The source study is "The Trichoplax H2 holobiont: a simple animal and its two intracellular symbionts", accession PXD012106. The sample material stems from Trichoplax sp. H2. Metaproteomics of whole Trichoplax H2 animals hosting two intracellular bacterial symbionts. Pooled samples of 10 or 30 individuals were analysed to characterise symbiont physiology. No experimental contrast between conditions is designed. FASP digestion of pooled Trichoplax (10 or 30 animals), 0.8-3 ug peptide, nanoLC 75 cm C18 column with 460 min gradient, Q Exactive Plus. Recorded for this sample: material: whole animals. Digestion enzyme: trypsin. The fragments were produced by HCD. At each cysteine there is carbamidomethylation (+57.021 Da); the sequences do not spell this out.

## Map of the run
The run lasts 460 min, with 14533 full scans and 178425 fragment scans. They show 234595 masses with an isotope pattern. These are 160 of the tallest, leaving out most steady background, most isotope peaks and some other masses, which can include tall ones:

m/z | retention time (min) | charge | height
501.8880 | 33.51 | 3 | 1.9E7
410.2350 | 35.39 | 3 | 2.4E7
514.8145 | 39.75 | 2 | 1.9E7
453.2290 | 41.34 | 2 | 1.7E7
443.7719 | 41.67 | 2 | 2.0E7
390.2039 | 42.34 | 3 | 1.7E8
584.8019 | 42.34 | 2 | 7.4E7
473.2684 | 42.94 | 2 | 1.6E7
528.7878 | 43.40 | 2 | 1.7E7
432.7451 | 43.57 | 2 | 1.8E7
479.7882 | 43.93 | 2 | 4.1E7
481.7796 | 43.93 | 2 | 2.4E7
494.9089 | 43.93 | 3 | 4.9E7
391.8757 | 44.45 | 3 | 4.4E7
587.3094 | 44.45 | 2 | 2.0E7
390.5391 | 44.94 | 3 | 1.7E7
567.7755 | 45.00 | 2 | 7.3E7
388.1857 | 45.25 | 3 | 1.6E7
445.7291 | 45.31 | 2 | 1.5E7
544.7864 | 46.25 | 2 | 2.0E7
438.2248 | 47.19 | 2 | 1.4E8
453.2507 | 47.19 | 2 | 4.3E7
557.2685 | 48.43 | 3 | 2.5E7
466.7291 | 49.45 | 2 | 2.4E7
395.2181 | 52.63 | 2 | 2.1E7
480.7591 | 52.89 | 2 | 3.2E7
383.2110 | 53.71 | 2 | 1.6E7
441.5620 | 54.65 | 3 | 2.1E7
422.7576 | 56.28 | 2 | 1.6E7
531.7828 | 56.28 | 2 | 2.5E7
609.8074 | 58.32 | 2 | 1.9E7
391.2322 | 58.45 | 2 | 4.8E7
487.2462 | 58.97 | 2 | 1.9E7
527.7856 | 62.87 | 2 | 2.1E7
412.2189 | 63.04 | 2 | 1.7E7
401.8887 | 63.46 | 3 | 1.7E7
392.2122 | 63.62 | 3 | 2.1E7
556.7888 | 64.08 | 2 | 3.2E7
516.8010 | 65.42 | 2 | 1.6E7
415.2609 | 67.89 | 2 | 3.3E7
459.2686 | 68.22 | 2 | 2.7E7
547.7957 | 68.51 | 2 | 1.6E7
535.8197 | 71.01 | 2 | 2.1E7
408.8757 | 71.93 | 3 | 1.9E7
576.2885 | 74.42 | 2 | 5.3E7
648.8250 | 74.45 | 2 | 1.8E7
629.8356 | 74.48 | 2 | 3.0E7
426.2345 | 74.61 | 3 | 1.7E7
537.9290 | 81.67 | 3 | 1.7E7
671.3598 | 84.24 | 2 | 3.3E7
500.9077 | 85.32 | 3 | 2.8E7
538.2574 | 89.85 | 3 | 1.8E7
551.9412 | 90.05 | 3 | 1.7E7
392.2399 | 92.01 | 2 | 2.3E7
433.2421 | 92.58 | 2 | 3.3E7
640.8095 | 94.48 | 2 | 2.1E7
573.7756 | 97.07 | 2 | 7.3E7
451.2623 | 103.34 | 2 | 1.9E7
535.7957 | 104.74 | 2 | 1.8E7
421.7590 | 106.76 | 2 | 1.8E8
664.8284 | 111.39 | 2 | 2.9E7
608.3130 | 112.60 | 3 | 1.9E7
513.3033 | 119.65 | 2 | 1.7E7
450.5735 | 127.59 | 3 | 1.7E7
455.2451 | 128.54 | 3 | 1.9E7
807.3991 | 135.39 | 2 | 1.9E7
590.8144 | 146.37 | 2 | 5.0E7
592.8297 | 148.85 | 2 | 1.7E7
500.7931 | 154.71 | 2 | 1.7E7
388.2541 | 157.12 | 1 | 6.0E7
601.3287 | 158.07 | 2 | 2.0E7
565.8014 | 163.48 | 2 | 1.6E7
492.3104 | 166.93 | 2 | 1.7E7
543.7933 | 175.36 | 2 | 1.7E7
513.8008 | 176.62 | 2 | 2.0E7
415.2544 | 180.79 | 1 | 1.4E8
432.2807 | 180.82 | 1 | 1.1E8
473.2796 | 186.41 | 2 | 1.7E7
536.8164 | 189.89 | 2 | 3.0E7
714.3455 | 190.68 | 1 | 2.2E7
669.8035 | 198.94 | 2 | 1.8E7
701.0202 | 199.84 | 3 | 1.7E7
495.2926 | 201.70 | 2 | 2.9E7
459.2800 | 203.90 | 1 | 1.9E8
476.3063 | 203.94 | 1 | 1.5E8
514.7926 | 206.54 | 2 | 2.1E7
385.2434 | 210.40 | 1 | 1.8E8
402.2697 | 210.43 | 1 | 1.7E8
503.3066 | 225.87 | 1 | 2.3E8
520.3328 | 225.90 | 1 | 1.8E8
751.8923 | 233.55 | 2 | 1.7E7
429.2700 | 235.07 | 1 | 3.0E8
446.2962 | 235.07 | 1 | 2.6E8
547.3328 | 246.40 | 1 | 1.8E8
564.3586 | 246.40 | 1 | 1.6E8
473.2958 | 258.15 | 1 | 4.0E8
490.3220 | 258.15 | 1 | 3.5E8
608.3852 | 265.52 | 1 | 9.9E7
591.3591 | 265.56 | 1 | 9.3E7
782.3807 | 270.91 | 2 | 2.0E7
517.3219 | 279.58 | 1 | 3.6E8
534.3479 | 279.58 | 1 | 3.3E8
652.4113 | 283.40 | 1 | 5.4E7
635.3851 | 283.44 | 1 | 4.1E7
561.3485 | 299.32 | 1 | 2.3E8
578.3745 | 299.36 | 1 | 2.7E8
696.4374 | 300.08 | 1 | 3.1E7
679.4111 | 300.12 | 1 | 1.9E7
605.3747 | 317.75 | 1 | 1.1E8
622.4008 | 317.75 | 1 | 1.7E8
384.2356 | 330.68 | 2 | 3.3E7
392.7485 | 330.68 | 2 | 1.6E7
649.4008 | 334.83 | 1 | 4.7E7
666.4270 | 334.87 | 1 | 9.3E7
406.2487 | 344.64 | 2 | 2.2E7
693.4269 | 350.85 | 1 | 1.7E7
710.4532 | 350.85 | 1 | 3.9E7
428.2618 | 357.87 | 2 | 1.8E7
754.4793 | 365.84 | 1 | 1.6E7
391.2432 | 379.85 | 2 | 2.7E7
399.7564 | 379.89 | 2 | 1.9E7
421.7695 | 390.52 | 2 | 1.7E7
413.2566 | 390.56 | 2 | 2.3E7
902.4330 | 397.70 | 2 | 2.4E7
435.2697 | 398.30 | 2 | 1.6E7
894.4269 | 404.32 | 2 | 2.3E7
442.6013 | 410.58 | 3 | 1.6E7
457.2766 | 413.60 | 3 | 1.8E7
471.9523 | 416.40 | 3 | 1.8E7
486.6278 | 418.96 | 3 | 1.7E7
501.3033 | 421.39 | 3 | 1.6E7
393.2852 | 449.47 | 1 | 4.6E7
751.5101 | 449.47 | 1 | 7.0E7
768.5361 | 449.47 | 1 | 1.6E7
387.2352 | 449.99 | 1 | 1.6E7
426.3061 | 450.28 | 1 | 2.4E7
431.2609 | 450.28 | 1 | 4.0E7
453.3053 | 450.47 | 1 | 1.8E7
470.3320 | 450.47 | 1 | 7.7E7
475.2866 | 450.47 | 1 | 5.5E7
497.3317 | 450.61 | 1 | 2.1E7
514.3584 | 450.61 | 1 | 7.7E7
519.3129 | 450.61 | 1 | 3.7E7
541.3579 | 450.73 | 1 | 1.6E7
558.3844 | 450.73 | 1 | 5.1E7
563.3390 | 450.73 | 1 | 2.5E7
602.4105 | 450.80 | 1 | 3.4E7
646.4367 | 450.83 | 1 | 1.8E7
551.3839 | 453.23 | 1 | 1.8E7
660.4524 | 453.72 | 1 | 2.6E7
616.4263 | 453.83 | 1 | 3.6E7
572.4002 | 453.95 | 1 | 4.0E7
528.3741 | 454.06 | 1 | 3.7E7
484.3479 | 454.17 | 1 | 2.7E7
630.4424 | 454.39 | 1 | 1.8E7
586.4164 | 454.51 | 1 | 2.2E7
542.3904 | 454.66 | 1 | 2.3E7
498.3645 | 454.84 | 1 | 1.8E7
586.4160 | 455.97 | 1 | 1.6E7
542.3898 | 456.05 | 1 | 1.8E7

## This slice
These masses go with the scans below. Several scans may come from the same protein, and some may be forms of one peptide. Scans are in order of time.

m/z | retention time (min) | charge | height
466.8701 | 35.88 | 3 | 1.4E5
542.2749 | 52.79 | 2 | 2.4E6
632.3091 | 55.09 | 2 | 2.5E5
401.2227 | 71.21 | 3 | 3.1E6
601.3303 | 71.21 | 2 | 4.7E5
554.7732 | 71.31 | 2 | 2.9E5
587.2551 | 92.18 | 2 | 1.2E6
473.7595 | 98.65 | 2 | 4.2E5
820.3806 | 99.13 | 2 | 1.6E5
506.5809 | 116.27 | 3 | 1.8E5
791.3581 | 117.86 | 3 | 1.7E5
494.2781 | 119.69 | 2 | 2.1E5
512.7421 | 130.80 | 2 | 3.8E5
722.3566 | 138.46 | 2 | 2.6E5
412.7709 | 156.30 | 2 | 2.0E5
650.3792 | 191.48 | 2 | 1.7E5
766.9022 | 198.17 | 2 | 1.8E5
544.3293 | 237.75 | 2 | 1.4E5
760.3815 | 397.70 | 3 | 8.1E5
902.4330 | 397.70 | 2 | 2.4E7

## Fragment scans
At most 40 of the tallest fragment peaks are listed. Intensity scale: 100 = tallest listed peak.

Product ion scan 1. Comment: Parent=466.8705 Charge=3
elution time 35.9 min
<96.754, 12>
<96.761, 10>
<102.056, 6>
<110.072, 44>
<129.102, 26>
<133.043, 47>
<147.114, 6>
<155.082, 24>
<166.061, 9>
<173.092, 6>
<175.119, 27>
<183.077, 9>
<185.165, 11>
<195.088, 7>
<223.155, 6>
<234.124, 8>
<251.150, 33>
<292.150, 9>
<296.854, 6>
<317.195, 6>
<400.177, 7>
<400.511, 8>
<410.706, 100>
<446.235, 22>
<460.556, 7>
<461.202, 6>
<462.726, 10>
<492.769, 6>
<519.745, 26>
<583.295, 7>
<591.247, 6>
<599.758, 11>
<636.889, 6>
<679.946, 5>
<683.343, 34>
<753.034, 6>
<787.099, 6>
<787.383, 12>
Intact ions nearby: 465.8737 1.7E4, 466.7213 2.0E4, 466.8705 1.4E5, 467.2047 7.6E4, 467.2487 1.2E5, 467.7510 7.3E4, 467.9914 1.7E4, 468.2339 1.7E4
Candidates, best first:
- EACGGHGFHEAAR | 99%
Fragment annotation:
mz,ion
102.056,a1
110.072,Imm-H
133.043,Imm-C(cam)
173.092,a2
175.119,y1
183.077,b2-18
292.150,y5(2+)
317.195,y3
400.177,y11(3+)
400.511,y11(3+) isotope
446.235,y4
462.726,y8(2+)
519.745,y10(2+)
583.295,y5
591.247,y11-17(2+)
599.758,y11(2+)
787.383,y7

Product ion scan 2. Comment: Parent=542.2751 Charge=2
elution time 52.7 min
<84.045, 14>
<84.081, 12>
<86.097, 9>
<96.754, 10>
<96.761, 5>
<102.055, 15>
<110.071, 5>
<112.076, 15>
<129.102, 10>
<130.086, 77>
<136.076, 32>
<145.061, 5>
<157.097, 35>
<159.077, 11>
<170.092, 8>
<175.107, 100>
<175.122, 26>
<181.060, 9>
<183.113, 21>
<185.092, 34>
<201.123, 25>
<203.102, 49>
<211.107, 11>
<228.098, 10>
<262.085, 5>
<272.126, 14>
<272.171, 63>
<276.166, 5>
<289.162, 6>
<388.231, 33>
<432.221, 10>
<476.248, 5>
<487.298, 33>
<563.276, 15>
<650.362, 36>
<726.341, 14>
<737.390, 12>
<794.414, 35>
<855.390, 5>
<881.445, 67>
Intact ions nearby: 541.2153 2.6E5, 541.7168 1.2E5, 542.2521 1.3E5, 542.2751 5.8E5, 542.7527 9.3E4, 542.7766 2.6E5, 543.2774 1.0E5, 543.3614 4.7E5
Candidates, best first:
- TTSGSYVVNR | 99%
Fragment annotation:
mz,ion
136.076,Imm-Y
145.061,int(SG)
175.107,a2
185.092,b2-18
203.102,b2
272.126,b3-18
289.162,y2
388.231,y3
432.221,y8-18(2+)
476.248,int(YVVN)
487.298,y4
650.362,y5
737.390,y6
794.414,y7
881.445,y8

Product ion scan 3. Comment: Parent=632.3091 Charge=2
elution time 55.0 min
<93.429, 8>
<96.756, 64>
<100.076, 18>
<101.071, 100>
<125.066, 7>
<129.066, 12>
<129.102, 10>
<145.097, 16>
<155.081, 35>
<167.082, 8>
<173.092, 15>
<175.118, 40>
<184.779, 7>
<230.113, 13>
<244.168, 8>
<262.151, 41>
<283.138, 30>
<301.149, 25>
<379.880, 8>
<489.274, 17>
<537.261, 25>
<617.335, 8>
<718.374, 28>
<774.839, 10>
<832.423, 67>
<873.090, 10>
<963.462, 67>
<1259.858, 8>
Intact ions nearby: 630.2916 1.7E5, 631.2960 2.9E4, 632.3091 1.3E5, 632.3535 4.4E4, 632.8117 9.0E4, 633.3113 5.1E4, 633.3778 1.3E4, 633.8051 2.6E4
Candidates, best first:
- ATQMNTQNLSR | 99%
Fragment annotation:
mz,ion
101.071,Imm-Q
145.097,a2
155.081,b2-18
173.092,b2
175.118,y1
230.113,int(TQ)
262.151,y2
283.138,b3-18
301.149,b3
489.274,y4
537.261,y9-18(2+)
617.335,y5
718.374,y6
832.423,y7
963.462,y8

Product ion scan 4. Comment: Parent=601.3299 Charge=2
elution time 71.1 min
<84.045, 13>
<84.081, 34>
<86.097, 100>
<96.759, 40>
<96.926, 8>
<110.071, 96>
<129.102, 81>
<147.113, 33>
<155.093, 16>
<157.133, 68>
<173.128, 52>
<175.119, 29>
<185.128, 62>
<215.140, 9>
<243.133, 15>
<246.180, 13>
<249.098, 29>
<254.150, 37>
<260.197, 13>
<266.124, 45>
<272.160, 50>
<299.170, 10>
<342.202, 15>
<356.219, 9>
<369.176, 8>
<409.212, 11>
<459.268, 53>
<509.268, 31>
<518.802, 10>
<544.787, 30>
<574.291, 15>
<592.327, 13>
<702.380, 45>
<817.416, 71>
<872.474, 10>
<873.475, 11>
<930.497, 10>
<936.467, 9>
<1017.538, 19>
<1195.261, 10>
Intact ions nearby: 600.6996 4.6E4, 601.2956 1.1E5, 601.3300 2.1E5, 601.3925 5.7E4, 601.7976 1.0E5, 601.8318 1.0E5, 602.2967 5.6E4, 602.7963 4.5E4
Candidates, best first:
- LASIDKDGINR | 99%
Fragment annotation:
mz,ion
84.081,Imm-K-17
86.097,Imm-L/I
157.133,a2
175.119,y1
185.128,b2
254.150,b3-18
272.160,b3
409.212,y7(2+)
459.268,y4
509.268,y9(2+)
544.787,y10(2+)
574.291,y5
592.327,precursor-18(2+)
702.380,y6
817.416,y7
930.497,y8
1017.538,y9

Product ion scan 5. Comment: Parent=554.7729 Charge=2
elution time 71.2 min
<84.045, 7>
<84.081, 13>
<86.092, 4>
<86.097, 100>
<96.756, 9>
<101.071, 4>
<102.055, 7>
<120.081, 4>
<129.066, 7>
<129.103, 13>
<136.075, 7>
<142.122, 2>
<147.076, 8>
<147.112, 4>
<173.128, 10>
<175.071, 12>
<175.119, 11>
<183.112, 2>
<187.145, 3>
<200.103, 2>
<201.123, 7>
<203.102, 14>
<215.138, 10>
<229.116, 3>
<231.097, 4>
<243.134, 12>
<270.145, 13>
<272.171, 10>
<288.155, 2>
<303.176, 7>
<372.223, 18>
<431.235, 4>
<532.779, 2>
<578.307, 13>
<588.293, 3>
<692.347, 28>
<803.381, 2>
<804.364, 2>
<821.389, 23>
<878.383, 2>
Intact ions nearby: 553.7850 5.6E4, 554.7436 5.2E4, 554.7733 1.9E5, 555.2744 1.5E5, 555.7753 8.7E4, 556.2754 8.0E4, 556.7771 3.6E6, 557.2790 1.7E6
Candidates, best first:
- SSIENFQQR | 99%
Fragment annotation:
mz,ion
84.045,Imm-E-18
86.097,Imm-L/I
101.071,Imm-Q
102.055,Imm-E
120.081,Imm-F
147.076,a2
173.128,int(SI-28)
175.071,b2
175.119,y1
183.112,int(SI-18)
201.123,int(SI)
215.138,int(IE-28)
243.134,int(IE)
270.145,b3-18
288.155,b3
303.176,y2
431.235,y3
578.307,y4
692.347,y5
803.381,y6-18
804.364,y6-17
821.389,y6

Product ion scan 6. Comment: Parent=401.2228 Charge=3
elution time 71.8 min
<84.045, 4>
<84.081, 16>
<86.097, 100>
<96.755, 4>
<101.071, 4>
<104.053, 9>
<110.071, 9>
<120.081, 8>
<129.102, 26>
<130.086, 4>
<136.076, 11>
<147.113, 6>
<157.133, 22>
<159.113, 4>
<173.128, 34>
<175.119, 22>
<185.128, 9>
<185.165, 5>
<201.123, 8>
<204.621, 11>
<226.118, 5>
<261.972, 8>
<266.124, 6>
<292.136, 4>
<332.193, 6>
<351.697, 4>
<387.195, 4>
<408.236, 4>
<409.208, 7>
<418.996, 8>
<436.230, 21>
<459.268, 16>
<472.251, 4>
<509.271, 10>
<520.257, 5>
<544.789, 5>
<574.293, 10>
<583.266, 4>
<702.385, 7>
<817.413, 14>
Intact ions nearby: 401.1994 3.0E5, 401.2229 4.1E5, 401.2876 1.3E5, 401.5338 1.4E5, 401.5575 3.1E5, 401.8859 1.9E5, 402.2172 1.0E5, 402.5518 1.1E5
Same neutral mass as scan 4, in a different charge state. Recurring here: that scan's y1, y4, y5, y6, y7, y7(2+), y9(2+) and y10(2+).
Candidates, best first:
- LASIDKDGINR | 99%
Fragment annotation:
mz,ion
84.081,Imm-K-17
86.097,Imm-L/I
157.133,a2
173.128,int(SI-28)
175.119,y1
185.128,b2
201.123,int(SI)
351.697,y6(2+)
409.208,y7(2+)
459.268,y4
509.271,y9(2+)
544.789,y10(2+)
574.293,y5
702.385,y6
817.413,y7

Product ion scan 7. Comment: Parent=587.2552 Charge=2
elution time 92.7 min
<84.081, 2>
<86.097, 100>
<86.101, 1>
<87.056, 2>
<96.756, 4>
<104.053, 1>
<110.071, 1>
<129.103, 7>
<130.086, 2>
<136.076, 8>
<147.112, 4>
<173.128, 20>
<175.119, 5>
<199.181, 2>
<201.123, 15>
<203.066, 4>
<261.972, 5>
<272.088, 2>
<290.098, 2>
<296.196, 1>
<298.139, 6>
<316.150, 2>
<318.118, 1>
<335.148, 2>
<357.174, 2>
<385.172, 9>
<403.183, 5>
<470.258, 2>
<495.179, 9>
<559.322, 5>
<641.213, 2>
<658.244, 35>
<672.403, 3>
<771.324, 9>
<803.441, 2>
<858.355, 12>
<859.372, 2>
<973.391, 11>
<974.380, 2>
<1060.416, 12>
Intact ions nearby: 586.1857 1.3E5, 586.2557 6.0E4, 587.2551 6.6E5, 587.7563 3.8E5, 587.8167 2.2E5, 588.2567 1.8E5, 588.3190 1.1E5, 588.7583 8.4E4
Candidates, best first:
- ISDSIYCCR | 99%
Fragment annotation:
mz,ion
86.097,Imm-L/I
136.076,Imm-Y
173.128,a2
175.119,y1
201.123,b2
203.066,int(SD)
272.088,int(SDS-18)
290.098,int(SDS)
298.139,b3-18
316.150,b3
335.148,y2
385.172,b4-18
403.183,b4
495.179,y3
641.213,y4-17
658.244,y4
771.324,y5
858.355,y6
973.391,y7
1060.416,y8

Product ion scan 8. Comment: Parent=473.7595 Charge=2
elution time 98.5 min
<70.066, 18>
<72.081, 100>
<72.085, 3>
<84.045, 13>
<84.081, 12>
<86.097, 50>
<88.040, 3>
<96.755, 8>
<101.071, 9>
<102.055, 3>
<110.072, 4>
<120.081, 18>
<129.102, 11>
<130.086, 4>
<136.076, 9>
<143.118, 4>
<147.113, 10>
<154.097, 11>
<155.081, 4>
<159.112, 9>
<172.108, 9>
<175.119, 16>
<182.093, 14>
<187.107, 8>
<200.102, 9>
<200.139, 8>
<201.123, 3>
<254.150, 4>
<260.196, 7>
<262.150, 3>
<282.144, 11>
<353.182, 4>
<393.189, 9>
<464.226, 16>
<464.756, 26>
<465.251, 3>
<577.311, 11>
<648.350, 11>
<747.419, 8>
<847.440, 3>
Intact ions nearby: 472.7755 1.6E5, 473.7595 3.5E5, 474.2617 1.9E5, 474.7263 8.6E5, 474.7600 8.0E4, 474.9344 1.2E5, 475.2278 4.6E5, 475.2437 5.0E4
Candidates, best first:
- QAVALAMSR | 99%
Fragment annotation:
mz,ion
72.081,Imm-V
84.045,Imm-Q-17
86.097,Imm-L/I
101.071,a1
172.108,a2
175.119,y1
182.093,b2-18
200.102,b2
262.150,y2
282.144,b3-17
353.182,b4-17
393.189,y3
464.226,y4
464.756,precursor-18(2+)
465.251,precursor-17(2+)
577.311,y5
648.350,y6
747.419,y7

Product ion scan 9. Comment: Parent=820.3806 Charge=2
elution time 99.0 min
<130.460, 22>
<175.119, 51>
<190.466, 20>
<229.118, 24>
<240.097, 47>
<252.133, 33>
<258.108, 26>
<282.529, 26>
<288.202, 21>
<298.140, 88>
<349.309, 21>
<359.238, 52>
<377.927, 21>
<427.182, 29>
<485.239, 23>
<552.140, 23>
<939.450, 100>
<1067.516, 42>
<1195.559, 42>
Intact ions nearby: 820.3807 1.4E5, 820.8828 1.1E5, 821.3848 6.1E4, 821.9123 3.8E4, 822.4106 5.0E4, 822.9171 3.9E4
Candidates, best first:
- ESVEQQSDSYQAIR | 90%
Fragment annotation:
mz,ion
175.119,y1
229.118,int(VE)
240.097,int(EQ-18)
258.108,int(EQ)
288.202,y2
298.140,b3-18
359.238,y3
427.182,b4-18
939.450,y8
1067.516,y9
1195.559,y10

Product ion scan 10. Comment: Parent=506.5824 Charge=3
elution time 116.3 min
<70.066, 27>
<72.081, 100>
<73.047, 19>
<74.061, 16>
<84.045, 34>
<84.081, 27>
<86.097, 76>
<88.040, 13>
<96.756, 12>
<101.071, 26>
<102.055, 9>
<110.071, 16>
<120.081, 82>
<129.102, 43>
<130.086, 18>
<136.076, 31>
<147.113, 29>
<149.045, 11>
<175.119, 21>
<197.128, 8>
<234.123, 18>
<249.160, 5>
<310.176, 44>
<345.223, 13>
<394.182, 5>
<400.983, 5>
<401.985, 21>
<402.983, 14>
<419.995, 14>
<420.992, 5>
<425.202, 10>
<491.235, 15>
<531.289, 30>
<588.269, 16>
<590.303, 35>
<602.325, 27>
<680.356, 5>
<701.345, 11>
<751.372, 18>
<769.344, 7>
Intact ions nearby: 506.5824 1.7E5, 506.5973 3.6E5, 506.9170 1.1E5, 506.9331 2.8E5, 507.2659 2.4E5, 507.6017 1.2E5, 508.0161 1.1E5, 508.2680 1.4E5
Candidates, best first:
- TTDHLNSFAGEGLR | 90%
Fragment annotation:
mz,ion
74.061,a1
84.045,Imm-E-18
86.097,Imm-L/I
88.040,Imm-D
102.055,Imm-E
110.071,Imm-H
120.081,Imm-F
175.119,y1
345.223,y3
531.289,y5
602.325,y6
769.344,b7

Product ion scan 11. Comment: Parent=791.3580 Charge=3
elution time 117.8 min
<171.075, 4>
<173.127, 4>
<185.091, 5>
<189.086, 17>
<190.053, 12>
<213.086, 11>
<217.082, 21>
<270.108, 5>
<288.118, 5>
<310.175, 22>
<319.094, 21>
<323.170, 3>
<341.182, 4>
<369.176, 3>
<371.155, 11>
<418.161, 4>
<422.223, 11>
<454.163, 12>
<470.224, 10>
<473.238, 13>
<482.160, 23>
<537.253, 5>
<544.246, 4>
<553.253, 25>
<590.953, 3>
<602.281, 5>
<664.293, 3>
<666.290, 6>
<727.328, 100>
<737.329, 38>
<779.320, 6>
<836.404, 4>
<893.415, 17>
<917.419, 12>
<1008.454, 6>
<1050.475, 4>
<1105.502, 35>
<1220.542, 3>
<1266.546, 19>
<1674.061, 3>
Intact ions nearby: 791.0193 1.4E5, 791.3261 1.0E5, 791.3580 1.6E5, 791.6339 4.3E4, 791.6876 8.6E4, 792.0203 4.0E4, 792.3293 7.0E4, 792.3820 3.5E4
Candidates, best first: not identified

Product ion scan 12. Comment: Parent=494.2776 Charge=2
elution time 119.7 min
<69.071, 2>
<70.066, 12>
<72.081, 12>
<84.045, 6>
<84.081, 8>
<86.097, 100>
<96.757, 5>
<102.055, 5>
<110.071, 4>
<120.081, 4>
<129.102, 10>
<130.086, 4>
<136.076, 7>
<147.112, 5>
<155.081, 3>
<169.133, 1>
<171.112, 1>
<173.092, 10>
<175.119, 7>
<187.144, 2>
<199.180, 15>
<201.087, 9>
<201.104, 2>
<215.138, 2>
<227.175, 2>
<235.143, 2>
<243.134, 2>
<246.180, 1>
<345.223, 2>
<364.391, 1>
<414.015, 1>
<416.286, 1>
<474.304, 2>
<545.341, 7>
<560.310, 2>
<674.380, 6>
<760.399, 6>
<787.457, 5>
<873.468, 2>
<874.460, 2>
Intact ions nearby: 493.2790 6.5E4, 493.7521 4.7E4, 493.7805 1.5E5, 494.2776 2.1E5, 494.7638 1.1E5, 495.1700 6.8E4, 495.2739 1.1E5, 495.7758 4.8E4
Candidates, best first:
- AELETVGIR | 75%
Fragment annotation:
mz,ion
72.081,Imm-V
84.045,Imm-E-18
86.097,Imm-L/I
102.055,Imm-E
171.112,int(GI)
173.092,a2
175.119,y1
201.087,b2
215.138,int(EL-28)
243.134,int(EL)
345.223,y3
545.341,y5
674.380,y6
787.457,y7

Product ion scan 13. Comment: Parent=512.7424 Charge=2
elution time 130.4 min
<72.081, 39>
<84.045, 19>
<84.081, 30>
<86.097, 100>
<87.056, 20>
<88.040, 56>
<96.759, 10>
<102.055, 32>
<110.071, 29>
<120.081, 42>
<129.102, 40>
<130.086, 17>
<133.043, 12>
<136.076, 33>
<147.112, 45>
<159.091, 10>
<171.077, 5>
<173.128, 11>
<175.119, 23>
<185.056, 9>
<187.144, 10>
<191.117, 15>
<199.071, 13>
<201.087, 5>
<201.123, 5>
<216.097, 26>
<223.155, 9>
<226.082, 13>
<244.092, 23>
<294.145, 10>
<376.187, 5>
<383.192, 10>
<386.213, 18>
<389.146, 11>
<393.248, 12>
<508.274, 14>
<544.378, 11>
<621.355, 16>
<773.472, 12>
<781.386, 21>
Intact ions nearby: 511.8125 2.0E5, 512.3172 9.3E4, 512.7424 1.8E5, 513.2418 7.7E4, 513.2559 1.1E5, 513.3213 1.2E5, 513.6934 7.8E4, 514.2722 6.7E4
Candidates, best first:
- NECLDFVK | 99%
Fragment annotation:
mz,ion
72.081,Imm-V
84.045,Imm-E-18
84.081,Imm-K-17
86.097,Imm-L/I
87.056,a1
88.040,Imm-D
102.055,Imm-E
120.081,Imm-F
129.102,y1-18
130.086,y1-17
133.043,Imm-C(cam)
147.112,y1
216.097,a2
226.082,b2-18
244.092,b2
376.187,int(LDF)
389.146,int(CLD)
393.248,y3
508.274,y4
621.355,y5
781.386,y6

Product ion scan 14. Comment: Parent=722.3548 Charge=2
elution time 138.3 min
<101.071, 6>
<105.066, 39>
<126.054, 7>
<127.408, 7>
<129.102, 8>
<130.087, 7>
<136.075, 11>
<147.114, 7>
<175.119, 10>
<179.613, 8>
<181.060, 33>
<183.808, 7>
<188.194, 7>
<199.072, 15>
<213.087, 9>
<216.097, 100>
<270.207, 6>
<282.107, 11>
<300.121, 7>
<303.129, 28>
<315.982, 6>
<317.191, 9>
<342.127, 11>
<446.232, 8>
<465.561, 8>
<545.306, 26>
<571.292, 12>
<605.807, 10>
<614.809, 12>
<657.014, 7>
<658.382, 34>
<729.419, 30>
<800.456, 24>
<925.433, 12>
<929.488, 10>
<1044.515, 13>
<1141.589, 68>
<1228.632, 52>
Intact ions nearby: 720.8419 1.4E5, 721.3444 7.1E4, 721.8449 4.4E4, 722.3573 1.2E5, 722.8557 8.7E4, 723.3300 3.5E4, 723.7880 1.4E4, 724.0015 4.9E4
Candidates, best first:
- SQSPDEAALVEAAR | 99%
Fragment annotation:
mz,ion
101.071,Imm-Q
175.119,y1
199.072,b2-17
213.087,int(PD)
216.097,b2
303.129,b3
317.191,y3
342.127,int(PDE)
446.232,y4
545.306,y5
571.292,y11(2+)
605.807,y12-18(2+)
614.809,y12(2+)
658.382,y6
729.419,y7
800.456,y8
929.488,y9
1044.515,y10
1141.589,y11
1228.632,y12

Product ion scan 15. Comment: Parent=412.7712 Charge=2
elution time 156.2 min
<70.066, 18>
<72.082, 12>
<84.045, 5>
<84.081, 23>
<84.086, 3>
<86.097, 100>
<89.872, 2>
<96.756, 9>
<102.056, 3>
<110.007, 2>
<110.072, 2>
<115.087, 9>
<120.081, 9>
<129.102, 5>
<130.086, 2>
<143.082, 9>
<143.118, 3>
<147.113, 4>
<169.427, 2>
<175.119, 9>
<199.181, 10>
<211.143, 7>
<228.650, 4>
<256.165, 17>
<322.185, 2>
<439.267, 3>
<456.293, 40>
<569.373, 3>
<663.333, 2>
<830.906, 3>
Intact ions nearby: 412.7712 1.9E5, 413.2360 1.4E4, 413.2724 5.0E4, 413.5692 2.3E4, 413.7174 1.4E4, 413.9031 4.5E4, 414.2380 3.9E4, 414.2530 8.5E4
Candidates, best first:
- AAIIPAIR | 95%
Fragment annotation:
mz,ion
70.066,Imm-P
86.097,Imm-L/I
115.087,a2
143.082,b2
175.119,y1
211.143,int(IP)
228.650,y4(2+)
256.165,b3
439.267,y4-17
456.293,y4
569.373,y5

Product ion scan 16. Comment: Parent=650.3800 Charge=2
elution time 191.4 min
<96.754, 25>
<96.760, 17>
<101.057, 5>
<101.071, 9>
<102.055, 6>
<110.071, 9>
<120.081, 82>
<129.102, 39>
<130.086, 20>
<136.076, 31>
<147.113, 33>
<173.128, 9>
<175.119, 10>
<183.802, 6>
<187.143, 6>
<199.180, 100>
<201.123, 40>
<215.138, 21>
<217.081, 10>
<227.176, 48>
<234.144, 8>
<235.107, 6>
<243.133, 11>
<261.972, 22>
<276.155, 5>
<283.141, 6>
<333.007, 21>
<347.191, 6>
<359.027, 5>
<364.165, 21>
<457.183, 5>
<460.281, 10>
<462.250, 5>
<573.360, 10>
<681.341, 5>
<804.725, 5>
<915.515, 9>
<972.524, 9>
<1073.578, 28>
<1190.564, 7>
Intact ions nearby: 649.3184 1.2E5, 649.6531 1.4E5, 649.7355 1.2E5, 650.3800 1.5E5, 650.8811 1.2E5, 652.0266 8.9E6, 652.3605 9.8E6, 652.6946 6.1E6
Candidates, best first:
- LLTGDQVILAEK | 99%
Fragment annotation:
mz,ion
101.071,Imm-Q
102.055,Imm-E
129.102,y1-18
130.086,y1-17
147.113,y1
199.180,a2
227.176,b2
276.155,y2
347.191,y3
460.281,y4
573.360,y5
915.515,y8
972.524,y9
1073.578,y10

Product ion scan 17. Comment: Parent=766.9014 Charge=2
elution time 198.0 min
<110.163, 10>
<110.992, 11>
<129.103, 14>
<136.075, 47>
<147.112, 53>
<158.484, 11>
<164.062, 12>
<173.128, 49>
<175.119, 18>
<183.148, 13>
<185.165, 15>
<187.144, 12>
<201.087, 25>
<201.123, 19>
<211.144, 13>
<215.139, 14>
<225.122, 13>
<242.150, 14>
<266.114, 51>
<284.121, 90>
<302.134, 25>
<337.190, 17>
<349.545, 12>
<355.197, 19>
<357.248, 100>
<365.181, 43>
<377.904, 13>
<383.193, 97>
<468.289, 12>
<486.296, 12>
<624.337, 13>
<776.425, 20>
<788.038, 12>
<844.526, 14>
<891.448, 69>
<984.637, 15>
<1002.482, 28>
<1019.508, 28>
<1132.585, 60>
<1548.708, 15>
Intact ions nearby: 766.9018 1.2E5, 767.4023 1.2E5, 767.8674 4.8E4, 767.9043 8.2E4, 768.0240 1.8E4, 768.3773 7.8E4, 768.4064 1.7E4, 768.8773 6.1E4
Candidates, best first:
- EATVLQN[Deamidated]GSFQPIK | 98%
Fragment annotation:
mz,ion
129.103,y1-18
147.112,y1
173.128,int(TV-28)
183.148,int(PI-28)
201.087,b2
201.123,int(TV)
211.144,int(PI)
242.150,int(LQ)
284.121,b3-18
302.134,b3
357.248,y3
383.193,b4-18
624.337,b6-18
776.425,y7
891.448,y8
1002.482,y9-17
1019.508,y9
1132.585,y10

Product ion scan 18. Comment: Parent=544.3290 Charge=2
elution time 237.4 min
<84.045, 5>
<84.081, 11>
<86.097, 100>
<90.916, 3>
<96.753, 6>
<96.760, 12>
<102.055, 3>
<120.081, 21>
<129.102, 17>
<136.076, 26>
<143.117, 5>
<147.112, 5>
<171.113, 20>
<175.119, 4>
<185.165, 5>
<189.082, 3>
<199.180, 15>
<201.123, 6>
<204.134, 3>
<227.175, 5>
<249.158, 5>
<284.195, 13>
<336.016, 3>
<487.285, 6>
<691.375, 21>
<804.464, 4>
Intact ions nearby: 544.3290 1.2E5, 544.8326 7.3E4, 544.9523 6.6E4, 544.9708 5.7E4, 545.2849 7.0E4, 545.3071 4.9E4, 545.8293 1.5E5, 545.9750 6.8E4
Candidates, best first:
- VALIGFPSVGK | 99%
Fragment annotation:
mz,ion
84.081,Imm-K-17
86.097,Imm-L/I
120.081,Imm-F
129.102,y1-18
143.117,a2
147.112,y1
171.113,b2
199.180,int(LI-28)
204.134,y2
227.175,int(LI)
284.195,b3
487.285,y5
691.375,y7
804.464,y8

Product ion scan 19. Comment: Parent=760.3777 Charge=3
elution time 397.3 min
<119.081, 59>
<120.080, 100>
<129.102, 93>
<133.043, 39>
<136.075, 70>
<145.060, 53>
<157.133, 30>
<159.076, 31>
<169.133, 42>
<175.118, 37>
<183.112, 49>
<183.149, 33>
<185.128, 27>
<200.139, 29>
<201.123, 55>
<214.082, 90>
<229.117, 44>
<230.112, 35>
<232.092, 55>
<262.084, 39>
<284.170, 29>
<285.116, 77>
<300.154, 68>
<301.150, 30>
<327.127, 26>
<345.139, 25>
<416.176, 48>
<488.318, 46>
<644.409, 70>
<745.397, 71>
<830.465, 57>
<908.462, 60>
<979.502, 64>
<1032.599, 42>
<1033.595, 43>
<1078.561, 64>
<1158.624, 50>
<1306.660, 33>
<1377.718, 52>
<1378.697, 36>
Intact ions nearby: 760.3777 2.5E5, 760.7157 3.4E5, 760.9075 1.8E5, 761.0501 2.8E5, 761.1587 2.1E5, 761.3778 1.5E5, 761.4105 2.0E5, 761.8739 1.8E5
Candidates, best first:
- SGSAADTQAIADIVAYSLNFHK | 90%
Fragment annotation:
mz,ion
120.080,Imm-F
129.102,y1-18
136.075,Imm-Y
145.060,b2
157.133,int(AI-28)
159.076,int(SA)
183.112,int(SL-18)
185.128,int(AI)
201.123,int(SL)
214.082,b3-18
229.117,int(DI)
230.112,int(TQ)
232.092,b3
284.170,y2
285.116,b4-18
300.154,int(IAD)
301.150,int(TQA)
327.127,int(DTQ-18)
345.139,int(DTQ)
416.176,int(ADTQ)
745.397,y6
908.462,y7
979.502,y8
1078.561,y9
1306.660,y11
1377.718,y12

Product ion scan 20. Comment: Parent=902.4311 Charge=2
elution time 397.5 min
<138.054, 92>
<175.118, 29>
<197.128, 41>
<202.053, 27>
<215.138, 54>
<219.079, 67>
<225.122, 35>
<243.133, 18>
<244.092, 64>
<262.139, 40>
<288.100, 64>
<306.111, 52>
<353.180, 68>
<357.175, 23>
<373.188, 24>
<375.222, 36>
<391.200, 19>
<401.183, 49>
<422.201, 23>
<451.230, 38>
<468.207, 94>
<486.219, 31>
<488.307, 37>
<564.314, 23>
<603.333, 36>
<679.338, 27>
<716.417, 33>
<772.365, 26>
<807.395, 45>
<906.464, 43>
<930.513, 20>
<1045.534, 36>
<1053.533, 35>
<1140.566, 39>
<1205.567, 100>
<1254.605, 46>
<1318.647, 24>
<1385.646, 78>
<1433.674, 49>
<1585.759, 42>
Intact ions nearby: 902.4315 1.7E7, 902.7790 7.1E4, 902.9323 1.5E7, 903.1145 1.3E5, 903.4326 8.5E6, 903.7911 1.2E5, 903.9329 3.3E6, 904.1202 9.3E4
Candidates, best first: not identified

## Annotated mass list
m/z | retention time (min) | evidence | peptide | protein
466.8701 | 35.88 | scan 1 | EACGGHGFHEAAR | Acyl-coenzyme A oxidase (B3RJW6)
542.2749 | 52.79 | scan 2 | TTSGSYVVNR | Proteasome subunit beta (B3RZQ4)
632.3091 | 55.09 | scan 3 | ATQMNTQNLSR | Dynamin-like GTPase OPA1, mitochondrial (B3RZ80)
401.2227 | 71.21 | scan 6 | LASIDKDGINR | Proteasome subunit beta (B3RZQ4)
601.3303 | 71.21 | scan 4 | LASIDKDGINR | Proteasome subunit beta (B3RZQ4)
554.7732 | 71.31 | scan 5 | SSIENFQQR | Phospholipid-transporting ATPase (B3RSC3)
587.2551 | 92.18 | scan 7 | ISDSIYCCR | Proteasome subunit beta (B3RZQ4)
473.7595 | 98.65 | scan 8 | QAVALAMSR | Proteasome subunit beta (B3RZQ4)
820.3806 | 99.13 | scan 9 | ESVEQQSDSYQAIR | Dynamin-like GTPase OPA1, mitochondrial (B3RZ80)
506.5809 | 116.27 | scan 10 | TTDHLNSFAGEGLR | Phospholipid-transporting ATPase (B3RSC3)
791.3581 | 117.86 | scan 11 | not assigned | -
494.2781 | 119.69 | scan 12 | AELETVGIR (uncertain) | OBG-type G domain-containing protein (B3RMM2), if the peptide is right
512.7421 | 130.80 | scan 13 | NECLDFVK | Proteasome subunit beta (B3RZQ4)
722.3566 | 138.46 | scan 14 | SQSPDEAALVEAAR | Phospholipid-transporting ATPase (B3RSC3)
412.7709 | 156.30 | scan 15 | AAIIPAIR | Acyl-coenzyme A oxidase (B3RJW6)
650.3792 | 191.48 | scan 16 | LLTGDQVILAEK | Dynamin-like GTPase OPA1, mitochondrial (B3RZ80)
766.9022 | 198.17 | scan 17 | EATVLQN[Deamidated]GSFQPIK | Phospholipid-transporting ATPase (B3RSC3)
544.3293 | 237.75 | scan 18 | VALIGFPSVGK | OBG-type G domain-containing protein (B3RMM2)
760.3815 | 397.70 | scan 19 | SGSAADTQAIADIVAYSLNFHK | Proteasome subunit beta (B3RZQ4)
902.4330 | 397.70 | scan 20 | not assigned | -

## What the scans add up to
- Scans 1 and 15: 2 peptides of Acyl-coenzyme A oxidase (TRIADDRAFT_18987, B3RJW6, Trichoplax adhaerens). These scans cover residues 319-326 and 422-434 of its 698 residues.
- Scans 2, 4, 6, 7, 8, 13 and 19: 6 peptides of Proteasome subunit beta (TRIADDRAFT_37861, B3RZQ4, Trichoplax adhaerens). These scans cover residues 49-58, 66-96, 179-195 and 205-215 of its 229 residues.
- Scans 3, 9 and 16: 3 peptides of Dynamin-like GTPase OPA1, mitochondrial (TRIADDRAFT_27324, B3RZ80, Trichoplax adhaerens). These scans cover residues 335-345, 357-370 and 732-743 of its 766 residues.
- Scans 5, 10, 14 and 17: 4 peptides of Phospholipid-transporting ATPase (TRIADDRAFT_23045, B3RSC3, Trichoplax adhaerens). These scans cover residues 86-99, 461-474, 550-563 and 680-688 of its 1128 residues.